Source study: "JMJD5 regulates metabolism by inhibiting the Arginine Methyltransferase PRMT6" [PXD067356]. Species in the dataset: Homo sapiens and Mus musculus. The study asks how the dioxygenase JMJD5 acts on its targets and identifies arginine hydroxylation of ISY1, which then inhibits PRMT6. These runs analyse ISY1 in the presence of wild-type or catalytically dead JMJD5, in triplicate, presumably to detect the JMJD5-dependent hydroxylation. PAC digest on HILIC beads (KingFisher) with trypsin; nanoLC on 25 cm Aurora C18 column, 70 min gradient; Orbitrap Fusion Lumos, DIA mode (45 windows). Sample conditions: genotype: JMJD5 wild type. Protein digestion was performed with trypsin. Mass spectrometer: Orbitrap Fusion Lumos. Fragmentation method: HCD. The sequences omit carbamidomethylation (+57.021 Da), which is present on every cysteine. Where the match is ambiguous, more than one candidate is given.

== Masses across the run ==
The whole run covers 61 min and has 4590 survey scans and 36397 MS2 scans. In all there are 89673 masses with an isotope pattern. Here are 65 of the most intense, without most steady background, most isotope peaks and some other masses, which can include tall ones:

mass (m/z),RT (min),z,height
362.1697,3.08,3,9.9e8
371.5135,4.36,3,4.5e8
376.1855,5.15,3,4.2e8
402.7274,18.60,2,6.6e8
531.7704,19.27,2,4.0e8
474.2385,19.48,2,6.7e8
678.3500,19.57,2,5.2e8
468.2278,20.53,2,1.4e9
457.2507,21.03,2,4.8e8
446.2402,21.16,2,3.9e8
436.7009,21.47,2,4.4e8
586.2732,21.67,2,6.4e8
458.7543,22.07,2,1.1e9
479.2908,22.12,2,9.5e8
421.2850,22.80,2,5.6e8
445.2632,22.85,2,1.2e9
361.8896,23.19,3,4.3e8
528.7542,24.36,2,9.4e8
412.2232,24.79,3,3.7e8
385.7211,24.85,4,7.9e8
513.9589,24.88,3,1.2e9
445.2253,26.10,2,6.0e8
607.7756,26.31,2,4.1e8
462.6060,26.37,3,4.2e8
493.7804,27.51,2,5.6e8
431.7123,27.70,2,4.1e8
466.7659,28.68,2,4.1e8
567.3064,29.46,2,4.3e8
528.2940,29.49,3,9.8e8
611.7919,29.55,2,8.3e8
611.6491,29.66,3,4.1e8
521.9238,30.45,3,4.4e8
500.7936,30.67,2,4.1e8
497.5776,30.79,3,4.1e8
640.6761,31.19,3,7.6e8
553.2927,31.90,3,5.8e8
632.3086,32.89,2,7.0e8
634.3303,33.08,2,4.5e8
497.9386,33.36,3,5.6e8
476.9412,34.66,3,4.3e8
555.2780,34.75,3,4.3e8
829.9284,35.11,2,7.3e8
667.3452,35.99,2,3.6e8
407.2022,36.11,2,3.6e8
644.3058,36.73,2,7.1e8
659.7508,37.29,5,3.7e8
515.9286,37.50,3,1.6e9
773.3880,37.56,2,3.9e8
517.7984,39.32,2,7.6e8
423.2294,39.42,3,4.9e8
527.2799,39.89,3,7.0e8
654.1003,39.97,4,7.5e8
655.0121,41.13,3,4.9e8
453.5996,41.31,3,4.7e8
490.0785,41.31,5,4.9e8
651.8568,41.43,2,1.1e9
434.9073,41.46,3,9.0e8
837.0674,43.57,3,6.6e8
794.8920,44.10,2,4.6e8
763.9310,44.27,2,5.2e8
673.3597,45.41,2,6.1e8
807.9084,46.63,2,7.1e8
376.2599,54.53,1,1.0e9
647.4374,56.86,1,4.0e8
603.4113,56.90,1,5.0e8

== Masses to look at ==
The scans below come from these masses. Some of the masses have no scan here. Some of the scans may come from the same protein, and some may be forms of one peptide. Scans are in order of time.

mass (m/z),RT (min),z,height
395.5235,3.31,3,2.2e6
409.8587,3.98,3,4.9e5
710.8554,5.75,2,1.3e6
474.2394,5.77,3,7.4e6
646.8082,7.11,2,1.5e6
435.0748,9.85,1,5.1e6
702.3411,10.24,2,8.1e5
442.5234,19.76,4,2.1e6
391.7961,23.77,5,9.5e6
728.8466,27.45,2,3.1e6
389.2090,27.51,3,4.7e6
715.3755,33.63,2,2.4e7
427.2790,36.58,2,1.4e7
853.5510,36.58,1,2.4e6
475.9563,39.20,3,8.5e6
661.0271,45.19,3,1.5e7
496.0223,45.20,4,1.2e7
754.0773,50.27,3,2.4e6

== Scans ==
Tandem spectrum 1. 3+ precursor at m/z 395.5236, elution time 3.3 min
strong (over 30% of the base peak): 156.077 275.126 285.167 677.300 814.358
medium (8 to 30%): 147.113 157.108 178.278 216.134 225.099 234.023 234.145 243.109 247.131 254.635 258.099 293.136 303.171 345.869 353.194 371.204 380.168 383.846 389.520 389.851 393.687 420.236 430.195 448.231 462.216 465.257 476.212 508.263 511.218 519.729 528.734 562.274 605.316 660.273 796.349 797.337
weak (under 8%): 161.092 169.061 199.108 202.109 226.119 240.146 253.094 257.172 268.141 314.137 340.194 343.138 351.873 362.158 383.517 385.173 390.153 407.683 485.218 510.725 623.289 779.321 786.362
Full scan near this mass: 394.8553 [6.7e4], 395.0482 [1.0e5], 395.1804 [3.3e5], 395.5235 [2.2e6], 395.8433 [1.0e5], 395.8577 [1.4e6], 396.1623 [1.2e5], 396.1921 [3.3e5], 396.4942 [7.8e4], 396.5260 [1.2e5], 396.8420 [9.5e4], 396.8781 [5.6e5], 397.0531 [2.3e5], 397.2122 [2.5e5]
Fragment ions: 147.113 y1 | 216.134 y2-H2O | 225.099 int. HS | 234.145 y2 | 247.131 int. HH-CO | 253.094 int. DH | 254.635 y4++ | 257.172 a2 | 268.141 b2-NH3 | 275.126 int. HH | 285.167 b2 | 353.194 y3-H2O | 362.158 int. HHS | 371.204 y3 | 389.520 p-H2O+++ | 389.851 p-NH3+++ | 390.153 int. DHH | 407.683 b6++ | 420.236 a3 | 448.231 b3 | 476.212 b7++ | 508.263 y4 | 510.725 b8-H2O++ | 511.218 b8-NH3++ | 519.729 b8++ | 562.274 b4 | 623.289 y5 | 660.273 b5-NH3 | 677.300 b5 | 786.362 a6 | 796.349 b6-H2O | 797.337 b6-NH3 | 814.358 b6
Putative IDs:
* RQYNDHHSK (0.99)
From: Fanconi anemia group J protein (BRIP1, Q9BX63)

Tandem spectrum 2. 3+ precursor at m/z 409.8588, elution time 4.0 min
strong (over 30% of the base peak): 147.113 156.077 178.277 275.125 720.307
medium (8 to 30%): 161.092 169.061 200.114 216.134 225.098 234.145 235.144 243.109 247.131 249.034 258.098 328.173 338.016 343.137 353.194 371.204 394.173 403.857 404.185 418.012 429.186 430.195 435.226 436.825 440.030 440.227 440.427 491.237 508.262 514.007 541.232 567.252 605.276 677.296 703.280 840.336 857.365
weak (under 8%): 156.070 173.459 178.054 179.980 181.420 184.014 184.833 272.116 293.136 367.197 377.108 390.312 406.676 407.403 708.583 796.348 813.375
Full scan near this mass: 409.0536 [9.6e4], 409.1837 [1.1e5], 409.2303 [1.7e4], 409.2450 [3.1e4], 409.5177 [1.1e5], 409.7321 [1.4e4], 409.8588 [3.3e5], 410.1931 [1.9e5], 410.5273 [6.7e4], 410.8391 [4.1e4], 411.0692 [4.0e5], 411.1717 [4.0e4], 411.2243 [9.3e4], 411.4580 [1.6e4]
Against scan 1, this peptide measures about 43.01 Da heavier. The peaks in common include scan 1's y1, y2, y3 and y4. Shifted by that mass: scan 1's b2 to 328.173, b3 to 491.237, b4 to 605.276, b5 to 720.307, b6 to 857.365.
Fragment ions: 147.113 y1 | 156.077 b2-NH3++ | 200.114 b1 | 216.134 y2-H2O | 225.098 int. HS | 234.145 y2 | 247.131 int. HH-CO | 275.125 int. HH | 328.173 b2 | 353.194 y3-H2O | 371.204 y3 | 403.857 p-H2O+++ | 404.185 p-NH3+++ | 429.186 b6++ | 491.237 b3 | 508.262 y4 | 541.232 b8++ | 605.276 b4 | 703.280 b5-NH3 | 720.307 b5 | 840.336 b6-NH3 | 857.365 b6
Putative IDs:
* (carb)-RQYNDHHSK (0.90)
From: Fanconi anemia group J protein (BRIP1, Q9BX63)

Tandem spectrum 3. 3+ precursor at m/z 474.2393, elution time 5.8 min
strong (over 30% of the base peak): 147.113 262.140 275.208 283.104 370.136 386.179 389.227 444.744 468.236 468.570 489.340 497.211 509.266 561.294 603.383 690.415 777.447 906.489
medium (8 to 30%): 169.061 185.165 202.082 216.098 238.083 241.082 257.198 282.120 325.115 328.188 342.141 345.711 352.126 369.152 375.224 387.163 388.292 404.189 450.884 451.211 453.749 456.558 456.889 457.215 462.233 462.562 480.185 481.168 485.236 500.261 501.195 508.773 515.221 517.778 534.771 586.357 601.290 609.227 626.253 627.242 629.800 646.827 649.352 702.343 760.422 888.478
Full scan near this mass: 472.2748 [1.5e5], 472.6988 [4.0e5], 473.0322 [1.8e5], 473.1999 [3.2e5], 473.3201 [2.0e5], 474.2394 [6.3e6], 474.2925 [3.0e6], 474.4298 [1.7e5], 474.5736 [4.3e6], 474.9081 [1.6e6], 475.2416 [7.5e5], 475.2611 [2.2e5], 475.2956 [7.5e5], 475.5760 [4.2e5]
Fragment ions: 147.113 y1 | 169.061 b2-NH3 | 202.082 int. NS | 216.098 int. SQ | 257.198 y2-H2O | 275.208 y2 | 282.120 b3-H2O | 283.104 b3-NH3 | 345.711 y6++ | 369.152 b4-H2O | 370.136 b4-NH3 | 387.163 b4 | 388.292 y3 | 389.227 y7++ | 444.744 y8-H2O++ | 453.749 y8++ | 468.236 p-H2O+++ | 468.570 p-H2O+++ 13C | 489.340 y4 | 497.211 b5-H2O | 508.773 y9-H2O++ | 509.266 y9-NH3++ | 515.221 b5 | 517.778 y9++ | 561.294 y10++ | 586.357 y5-NH3 | 603.383 y5 | 626.253 b6-H2O | 627.242 b6-NH3 | 646.827 y12++ | 690.415 y6 | 760.422 y7-NH3 | 777.447 y7 | 888.478 y8-H2O | 906.489 y8
Putative IDs:
* QGNSQESSNTIKK (0.99)
From: Fanconi anemia group J protein (BRIP1, Q9BX63)

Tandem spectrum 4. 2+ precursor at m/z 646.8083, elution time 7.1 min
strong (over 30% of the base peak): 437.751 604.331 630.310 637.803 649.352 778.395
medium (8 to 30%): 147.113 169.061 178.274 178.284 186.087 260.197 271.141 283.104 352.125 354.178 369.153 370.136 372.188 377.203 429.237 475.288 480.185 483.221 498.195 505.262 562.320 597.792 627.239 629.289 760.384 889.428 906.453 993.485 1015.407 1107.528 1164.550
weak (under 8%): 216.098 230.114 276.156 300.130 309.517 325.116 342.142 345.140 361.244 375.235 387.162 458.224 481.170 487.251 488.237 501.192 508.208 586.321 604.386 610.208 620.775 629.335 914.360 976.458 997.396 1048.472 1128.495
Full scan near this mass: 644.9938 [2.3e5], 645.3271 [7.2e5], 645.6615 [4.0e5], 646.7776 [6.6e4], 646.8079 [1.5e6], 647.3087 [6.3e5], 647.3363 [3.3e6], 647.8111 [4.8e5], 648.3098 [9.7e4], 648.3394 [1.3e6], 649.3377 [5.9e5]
Against scan 3, the neutral mass is about 128.09 Da lighter. The peaks in common include scan 3's b4 and y1. Shifted by that mass: scan 3's y3 to 260.197 (y2 here), y4 to 361.244 (y3 here), y5 to 475.288 (y4 here), y6 to 562.320 (y5 here), y7 to 649.352 (y6 here).
Fragment ions: 147.113 y1 | 169.061 b2-NH3 | 186.087 b2 | 216.098 int. SQ | 260.197 y2 | 283.104 b3-NH3 | 300.130 b3 | 345.140 int. SQE | 361.244 y3 | 369.153 b4-H2O | 370.136 b4-NH3 | 387.162 b4 | 475.288 y4 | 488.237 y9-H2O++ | 498.195 b5-NH3 | 562.320 y5 | 627.239 b6-NH3 | 637.803 p-H2O++ | 649.352 y6 | 760.384 y7-H2O | 778.395 y7 | 889.428 y8-NH3 | 906.453 y8 | 914.360 b9-H2O | 976.458 y9-NH3 | 993.485 y9 | 1015.407 b10-H2O | 1107.528 y10 | 1128.495 b11-H2O | 1164.550 y11
Putative IDs:
* QGNSQESSNTIK (0.99)
From: Fanconi anemia group J protein (BRIP1, Q9BX63)

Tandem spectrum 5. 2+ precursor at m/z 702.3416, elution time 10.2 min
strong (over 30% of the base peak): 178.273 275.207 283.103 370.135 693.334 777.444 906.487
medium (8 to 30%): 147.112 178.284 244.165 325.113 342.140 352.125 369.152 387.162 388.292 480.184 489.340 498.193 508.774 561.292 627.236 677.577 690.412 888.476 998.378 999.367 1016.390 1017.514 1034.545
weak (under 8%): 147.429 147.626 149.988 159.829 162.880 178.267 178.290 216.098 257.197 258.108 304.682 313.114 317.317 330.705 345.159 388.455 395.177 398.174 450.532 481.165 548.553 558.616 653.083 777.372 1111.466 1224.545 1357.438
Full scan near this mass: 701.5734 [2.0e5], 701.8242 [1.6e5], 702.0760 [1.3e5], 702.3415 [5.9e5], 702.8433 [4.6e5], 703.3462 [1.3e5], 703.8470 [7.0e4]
Relative to scan 3, this peptide measures about 17.03 Da lighter. The peaks in common include that scan's y1, y2, y3, y4, y6, y7, y8 and y10++. Moved by the same mass: scan 3's b4 to 370.135, b5 to 498.193.
Fragment ions: 147.112 y1 | 216.098 int. SQ | 257.197 y2-H2O | 258.108 int. QE | 275.207 y2 | 283.103 b3 | 342.140 a4 | 352.125 b4-H2O | 370.135 b4 | 387.162 int. GNSQ | 388.292 y3 | 480.184 b5-H2O | 481.165 b5-NH3 | 489.340 y4 | 498.193 b5 | 508.774 y9-H2O++ | 561.292 y10++ | 627.236 b6 | 690.412 y6 | 693.334 p-H2O++ | 777.444 y7 | 888.476 y8-H2O | 906.487 y8 | 998.378 b10-H2O | 999.367 b10-NH3 | 1016.390 b10 | 1017.514 y9-NH3 | 1034.545 y9 | 1111.466 b11-H2O
Putative IDs:
* (pyro)-QGNSQESSNTIKK (0.99)
From: Fanconi anemia group J protein (BRIP1, Q9BX63)

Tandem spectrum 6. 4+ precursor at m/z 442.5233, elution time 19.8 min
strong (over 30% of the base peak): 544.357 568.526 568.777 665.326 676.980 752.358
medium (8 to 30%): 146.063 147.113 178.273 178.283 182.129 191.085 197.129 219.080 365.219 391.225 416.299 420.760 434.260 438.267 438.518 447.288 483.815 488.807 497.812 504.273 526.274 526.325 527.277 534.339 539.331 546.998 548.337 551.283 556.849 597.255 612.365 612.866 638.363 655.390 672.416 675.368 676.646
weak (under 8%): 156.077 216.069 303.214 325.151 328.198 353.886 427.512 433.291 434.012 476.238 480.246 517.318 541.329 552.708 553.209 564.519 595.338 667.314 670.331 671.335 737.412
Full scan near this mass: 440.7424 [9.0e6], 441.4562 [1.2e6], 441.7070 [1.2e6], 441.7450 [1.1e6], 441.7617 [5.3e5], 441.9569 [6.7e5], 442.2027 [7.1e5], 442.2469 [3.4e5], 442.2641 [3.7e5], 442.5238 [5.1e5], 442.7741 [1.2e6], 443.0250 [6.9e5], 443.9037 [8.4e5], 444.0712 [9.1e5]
Fragment ions: 147.113 y1 | 303.214 y2 | 328.198 y5-NH3++ | 416.299 y3 | 438.267 p-NH3++++ | 438.518 p-NH3++++ 13C | 447.288 b7++ | 488.807 b8-H2O++ | 497.812 b8++ | 539.331 b9-H2O++ | 544.357 y4 | 546.998 y13+++ | 548.337 b9++ | 612.365 b10++ | 612.866 b10++ 13C | 655.390 y5-NH3 | 672.416 y5
Putative IDs:
* KRIRPLETTQQIRK (0.99)
From: Fanconi anemia group J protein (BRIP1, Q9BX63)

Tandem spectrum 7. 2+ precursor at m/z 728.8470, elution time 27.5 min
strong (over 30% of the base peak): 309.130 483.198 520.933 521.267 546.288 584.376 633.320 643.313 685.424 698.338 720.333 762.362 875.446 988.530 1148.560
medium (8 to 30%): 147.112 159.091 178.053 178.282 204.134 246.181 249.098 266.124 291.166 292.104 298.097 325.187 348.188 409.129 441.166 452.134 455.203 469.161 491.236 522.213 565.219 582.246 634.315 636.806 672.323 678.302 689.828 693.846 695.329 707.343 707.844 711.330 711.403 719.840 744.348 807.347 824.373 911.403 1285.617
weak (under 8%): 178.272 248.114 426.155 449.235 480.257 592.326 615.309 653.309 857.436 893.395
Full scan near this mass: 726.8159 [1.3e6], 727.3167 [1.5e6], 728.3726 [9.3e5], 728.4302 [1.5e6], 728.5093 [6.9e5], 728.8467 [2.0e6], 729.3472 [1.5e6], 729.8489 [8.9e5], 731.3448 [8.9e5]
Fragment ions: 147.112 y1 | 204.134 y2 | 291.166 y3 | 292.104 b2-NH3 | 298.097 int. HC | 309.130 b2 | 348.188 y4 | 441.166 a3 | 449.235 y5 | 452.134 b3-NH3 | 469.161 b3 | 546.288 y6 | 565.219 b4-NH3 | 582.246 b4 | 615.309 y7-H2O | 633.320 y7 | 643.313 y12++ | 678.302 b5-NH3 | 695.329 b5 | 719.840 p-H2O++ | 720.333 p-NH3++ | 744.348 y8-H2O | 762.362 y8 | 807.347 b6-NH3 | 824.373 b6 | 857.436 y9-H2O | 875.446 y9 | 893.395 b7-H2O | 911.403 b7 | 988.530 y10 | 1148.560 y11 | 1285.617 y12
Putative IDs:
* (carb)-QHCLLESPTGSGK (0.55)
From: Fanconi anemia group J protein (BRIP1, Q9BX63), if the peptide is right

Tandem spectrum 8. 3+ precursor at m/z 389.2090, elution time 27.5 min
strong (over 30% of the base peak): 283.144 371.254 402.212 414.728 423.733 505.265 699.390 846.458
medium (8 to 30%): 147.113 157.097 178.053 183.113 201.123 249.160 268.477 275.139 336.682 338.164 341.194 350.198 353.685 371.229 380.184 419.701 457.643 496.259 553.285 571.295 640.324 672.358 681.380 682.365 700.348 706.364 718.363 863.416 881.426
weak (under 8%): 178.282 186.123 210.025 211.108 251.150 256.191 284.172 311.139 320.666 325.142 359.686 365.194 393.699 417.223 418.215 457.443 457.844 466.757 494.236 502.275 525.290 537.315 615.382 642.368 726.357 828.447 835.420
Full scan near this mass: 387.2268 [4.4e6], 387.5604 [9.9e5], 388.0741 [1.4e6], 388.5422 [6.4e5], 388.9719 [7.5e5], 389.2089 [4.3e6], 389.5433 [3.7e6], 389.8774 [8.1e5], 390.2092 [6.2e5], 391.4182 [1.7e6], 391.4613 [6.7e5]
Fragment ions: 147.113 y1 | 157.097 b1 | 284.172 y2 | 341.194 y6-H2O++ | 350.198 y6++ | 414.728 y7-H2O++ | 423.733 y7++ | 496.259 y8-H2O++ | 505.265 y8++ | 642.368 y5 | 681.380 y6-H2O | 682.365 y6-NH3 | 699.390 y6 | 828.447 y7-H2O | 846.458 y7
Putative IDs:
* (carb)-IYFGTRTHK (0.90)
From: Fanconi anemia group J protein (BRIP1, Q9BX63)

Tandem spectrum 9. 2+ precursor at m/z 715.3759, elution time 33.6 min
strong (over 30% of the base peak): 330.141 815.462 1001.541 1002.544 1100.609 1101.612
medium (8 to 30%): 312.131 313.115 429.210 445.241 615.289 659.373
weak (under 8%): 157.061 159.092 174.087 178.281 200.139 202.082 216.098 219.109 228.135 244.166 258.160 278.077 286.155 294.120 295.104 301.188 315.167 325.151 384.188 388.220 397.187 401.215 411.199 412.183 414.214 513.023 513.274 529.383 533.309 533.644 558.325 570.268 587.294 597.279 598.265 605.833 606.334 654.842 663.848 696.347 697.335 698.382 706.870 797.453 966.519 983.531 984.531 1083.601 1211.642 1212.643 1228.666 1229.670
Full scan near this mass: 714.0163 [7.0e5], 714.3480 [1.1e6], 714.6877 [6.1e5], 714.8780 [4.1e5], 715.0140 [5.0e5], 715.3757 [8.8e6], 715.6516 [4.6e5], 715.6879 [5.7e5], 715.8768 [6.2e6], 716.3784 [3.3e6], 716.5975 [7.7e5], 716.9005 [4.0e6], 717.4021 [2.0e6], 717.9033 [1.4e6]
Fragment ions: 159.092 imm W | 174.087 a2 | 200.139 int. QV-CO | 202.082 b2 | 216.098 int. SQ | 228.135 int. QV | 244.166 y2 | 258.160 int. VW-CO | 286.155 int. VW | 301.188 y3 | 312.131 b3-H2O | 313.115 b3-NH3 | 315.167 int. SQV | 330.141 b3 | 388.220 y4 | 401.215 a4 | 411.199 b4-H2O | 412.183 b4-NH3 | 414.214 int. QVW | 429.210 b4 | 445.241 y5 | 558.325 y6 | 587.294 a5 | 597.279 b5-H2O | 598.265 b5-NH3 | 605.833 y12-H2O++ | 606.334 y12-H2O++ 13C | 615.289 b5 | 659.373 y7 | 696.347 b6-H2O | 697.335 b6-NH3 | 698.382 y8-H2O | 797.453 y9-H2O | 815.462 y9 | 983.531 y10-H2O | 984.531 y10-H2O 13C | 1001.541 y10 | 1002.544 y10 13C | 1100.609 y11 | 1101.612 y11 13C | 1211.642 y12-NH3 | 1212.643 y12-NH3 13C | 1228.666 y12 | 1229.670 y12 13C
Putative IDs:
* NSQVWVGTIGSGPK (0.99)
From: Fanconi anemia group J protein (BRIP1, Q9BX63)

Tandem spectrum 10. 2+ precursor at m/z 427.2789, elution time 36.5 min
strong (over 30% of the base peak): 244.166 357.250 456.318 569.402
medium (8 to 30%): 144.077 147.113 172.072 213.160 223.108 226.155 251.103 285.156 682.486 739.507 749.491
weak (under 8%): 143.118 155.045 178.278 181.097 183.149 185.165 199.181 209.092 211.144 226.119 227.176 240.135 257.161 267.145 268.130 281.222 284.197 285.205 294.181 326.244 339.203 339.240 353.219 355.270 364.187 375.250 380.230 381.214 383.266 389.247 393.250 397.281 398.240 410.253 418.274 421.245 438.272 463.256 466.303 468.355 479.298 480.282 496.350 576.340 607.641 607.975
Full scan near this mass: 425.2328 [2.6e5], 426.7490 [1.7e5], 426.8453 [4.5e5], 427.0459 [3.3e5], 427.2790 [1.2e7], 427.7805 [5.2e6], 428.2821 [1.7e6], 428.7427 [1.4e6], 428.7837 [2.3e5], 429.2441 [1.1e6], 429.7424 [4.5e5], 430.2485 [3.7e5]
Fragment ions: 144.077 a2 | 147.113 y1 | 155.045 b2-NH3 | 172.072 b2 | 183.149 int. LP-CO | 185.165 int. LV-CO | 199.181 int. LL-CO | 211.144 int. LP | 213.160 int. LV | 226.155 y2-H2O | 227.176 int. LL | 244.166 y2 | 257.161 a3 | 267.145 b3-H2O | 268.130 b3-NH3 | 284.197 int. GLL | 285.156 b3 | 285.205 y5++ | 326.244 int. LLV | 339.240 y3-H2O | 357.250 y3 | 380.230 b4-H2O | 381.214 b4-NH3 | 383.266 int. GLLV | 398.240 b4 | 418.274 p-H2O++ | 456.318 y4 | 479.298 b5-H2O | 480.282 b5-NH3 | 569.402 y5 | 682.486 y6 | 739.507 y7
Putative IDs:
* NGLLVLPK (0.99)
From: Fanconi anemia group J protein (BRIP1, Q9BX63)

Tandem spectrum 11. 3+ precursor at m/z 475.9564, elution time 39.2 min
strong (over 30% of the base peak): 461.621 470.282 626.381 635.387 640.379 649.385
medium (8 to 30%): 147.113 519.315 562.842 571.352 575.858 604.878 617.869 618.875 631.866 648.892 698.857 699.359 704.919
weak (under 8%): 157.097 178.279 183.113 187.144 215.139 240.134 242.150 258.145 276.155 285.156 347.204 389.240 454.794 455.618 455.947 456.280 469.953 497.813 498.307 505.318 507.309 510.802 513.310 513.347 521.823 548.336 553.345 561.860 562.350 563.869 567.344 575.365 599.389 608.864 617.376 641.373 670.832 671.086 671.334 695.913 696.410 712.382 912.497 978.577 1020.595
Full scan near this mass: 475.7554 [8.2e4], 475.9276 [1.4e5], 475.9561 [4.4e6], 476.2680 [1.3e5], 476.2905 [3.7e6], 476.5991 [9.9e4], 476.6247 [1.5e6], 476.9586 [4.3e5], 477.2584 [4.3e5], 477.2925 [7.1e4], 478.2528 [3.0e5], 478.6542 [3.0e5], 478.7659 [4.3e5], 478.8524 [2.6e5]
Fragment ions: -
Putative IDs: unassigned

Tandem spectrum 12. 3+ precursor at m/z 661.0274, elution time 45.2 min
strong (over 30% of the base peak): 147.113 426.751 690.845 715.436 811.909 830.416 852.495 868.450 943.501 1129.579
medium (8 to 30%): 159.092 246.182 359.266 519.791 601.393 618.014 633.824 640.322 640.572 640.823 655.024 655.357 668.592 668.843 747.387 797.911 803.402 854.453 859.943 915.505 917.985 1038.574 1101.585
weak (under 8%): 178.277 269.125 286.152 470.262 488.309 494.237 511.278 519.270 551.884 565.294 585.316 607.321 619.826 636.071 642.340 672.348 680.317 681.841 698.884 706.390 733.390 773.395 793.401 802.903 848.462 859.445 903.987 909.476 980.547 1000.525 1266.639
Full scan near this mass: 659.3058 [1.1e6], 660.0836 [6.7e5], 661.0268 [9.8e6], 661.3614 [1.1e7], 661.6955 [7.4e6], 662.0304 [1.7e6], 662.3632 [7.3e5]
Fragment ions: 147.113 y1 | 159.092 imm W | 246.182 y2 | 269.125 b2-NH3 | 286.152 b2 | 359.266 y3 | 426.751 y7++ | 470.262 int. NLEL | 488.309 y4 | 494.237 int. HNLE | 511.278 y8-NH3++ | 519.791 y8++ | 565.294 b9++ | 585.316 b4 | 601.393 y5 | 618.014 y15+++ | 633.824 b10++ | 655.024 p-H2O+++ | 655.357 p-H2O+++ 13C | 672.348 b5 | 681.841 b11-H2O++ | 690.845 b11++ | 698.884 y12++ | 715.436 y6 | 747.387 b12++ | 773.395 b6 | 802.903 b13-H2O++ | 803.402 b13-NH3++ | 811.909 b13++ | 830.416 b7 | 848.462 y14++ | 852.495 y7 | 859.445 b14-H2O++ | 859.943 b14-NH3++ | 868.450 b14++ | 909.476 b15-NH3++ | 915.505 a8 | 917.985 b15++ | 943.501 b8 | 1038.574 y8 | 1101.585 a9 | 1129.579 b9 | 1266.639 b10
Putative IDs:
* ERWLSTGLWHNLELVK (0.98)
From: Fanconi anemia group J protein (BRIP1, Q9BX63)

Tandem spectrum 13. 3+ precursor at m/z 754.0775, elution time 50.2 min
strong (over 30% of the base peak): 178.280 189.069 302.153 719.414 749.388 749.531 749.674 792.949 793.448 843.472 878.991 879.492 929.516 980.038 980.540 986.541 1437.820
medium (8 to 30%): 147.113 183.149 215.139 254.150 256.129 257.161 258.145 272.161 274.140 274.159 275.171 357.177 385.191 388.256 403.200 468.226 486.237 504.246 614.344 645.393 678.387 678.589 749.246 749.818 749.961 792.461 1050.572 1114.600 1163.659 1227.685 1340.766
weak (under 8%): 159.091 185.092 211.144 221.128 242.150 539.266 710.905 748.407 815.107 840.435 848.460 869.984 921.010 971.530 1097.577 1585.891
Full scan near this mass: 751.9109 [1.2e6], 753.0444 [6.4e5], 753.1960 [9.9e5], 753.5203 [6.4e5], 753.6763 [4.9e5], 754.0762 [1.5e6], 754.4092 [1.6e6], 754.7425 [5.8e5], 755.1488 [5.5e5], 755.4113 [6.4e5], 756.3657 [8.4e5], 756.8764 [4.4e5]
Fragment ions: 147.113 y1 | 183.149 int. PI-CO | 189.069 b2 | 211.144 int. PI | 215.139 int. IT | 242.150 int. LQ | 254.150 int. GIT-H2O | 256.129 int. TTA-H2O | 257.161 y2-H2O | 258.145 y2-NH3 | 272.161 int. GIT | 274.140 int. TTA | 274.159 a3 | 275.171 y2 | 302.153 b3 | 385.191 b4-H2O | 388.256 y3 | 403.200 b4 | 486.237 b5-H2O | 504.246 b5 | 614.344 y11++ | 645.393 y6 | 710.905 y13-NH3++ | 719.414 y13++ | 748.407 p-NH3+++ | 792.461 y7 | 792.949 y14++ | 793.448 y14++ 13C | 843.472 y15++ | 869.984 y16-H2O++ | 878.991 y16++ | 879.492 y16++ 13C | 921.010 y17-NH3++ | 929.516 y8 | 971.530 y18-NH3++ | 980.038 y18++ | 980.540 y18++ 13C | 986.541 y9 | 1097.577 y10-NH3 | 1114.600 y10 | 1227.685 y11 | 1340.766 y12 | 1437.820 y13
Putative IDs:
* MGITTATFPILQGHFSAVLQK (0.99)
From: Fanconi anemia group J protein (BRIP1, Q9BX63)

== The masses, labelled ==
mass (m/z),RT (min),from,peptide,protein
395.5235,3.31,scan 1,RQYNDHHSK,BRIP1
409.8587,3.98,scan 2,(carb)-RQYNDHHSK,BRIP1
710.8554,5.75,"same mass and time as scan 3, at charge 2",QGNSQESSNTIKK,BRIP1
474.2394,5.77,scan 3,QGNSQESSNTIKK,BRIP1
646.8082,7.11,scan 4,QGNSQESSNTIK,BRIP1
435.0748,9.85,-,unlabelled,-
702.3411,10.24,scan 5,(pyro)-QGNSQESSNTIKK,BRIP1
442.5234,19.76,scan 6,KRIRPLETTQQIRK,BRIP1
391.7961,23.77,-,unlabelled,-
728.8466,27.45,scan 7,(carb)-QHCLLESPTGSGK (uncertain),"BRIP1, if the peptide is right"
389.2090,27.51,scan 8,(carb)-IYFGTRTHK,BRIP1
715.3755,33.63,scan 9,NSQVWVGTIGSGPK,BRIP1
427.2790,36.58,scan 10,NGLLVLPK,BRIP1
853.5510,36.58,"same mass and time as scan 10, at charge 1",NGLLVLPK,BRIP1
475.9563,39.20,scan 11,unlabelled,-
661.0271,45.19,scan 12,ERWLSTGLWHNLELVK,BRIP1
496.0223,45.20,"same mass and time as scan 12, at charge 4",ERWLSTGLWHNLELVK,BRIP1
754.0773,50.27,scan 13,MGITTATFPILQGHFSAVLQK,BRIP1

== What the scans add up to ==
- Scans 1, 2, 3, 4, 5, 6, 8, 9, 10, 12 and 13: 9 peptides of Fanconi anemia group J protein (BRIP1, Q9BX63). These scans cover residues 159-172, 223-235, 246-254, 480-500, 568-575, 643-656, 706-721 and 798-806 of its 1249 residues. Scan 7 may belong here too.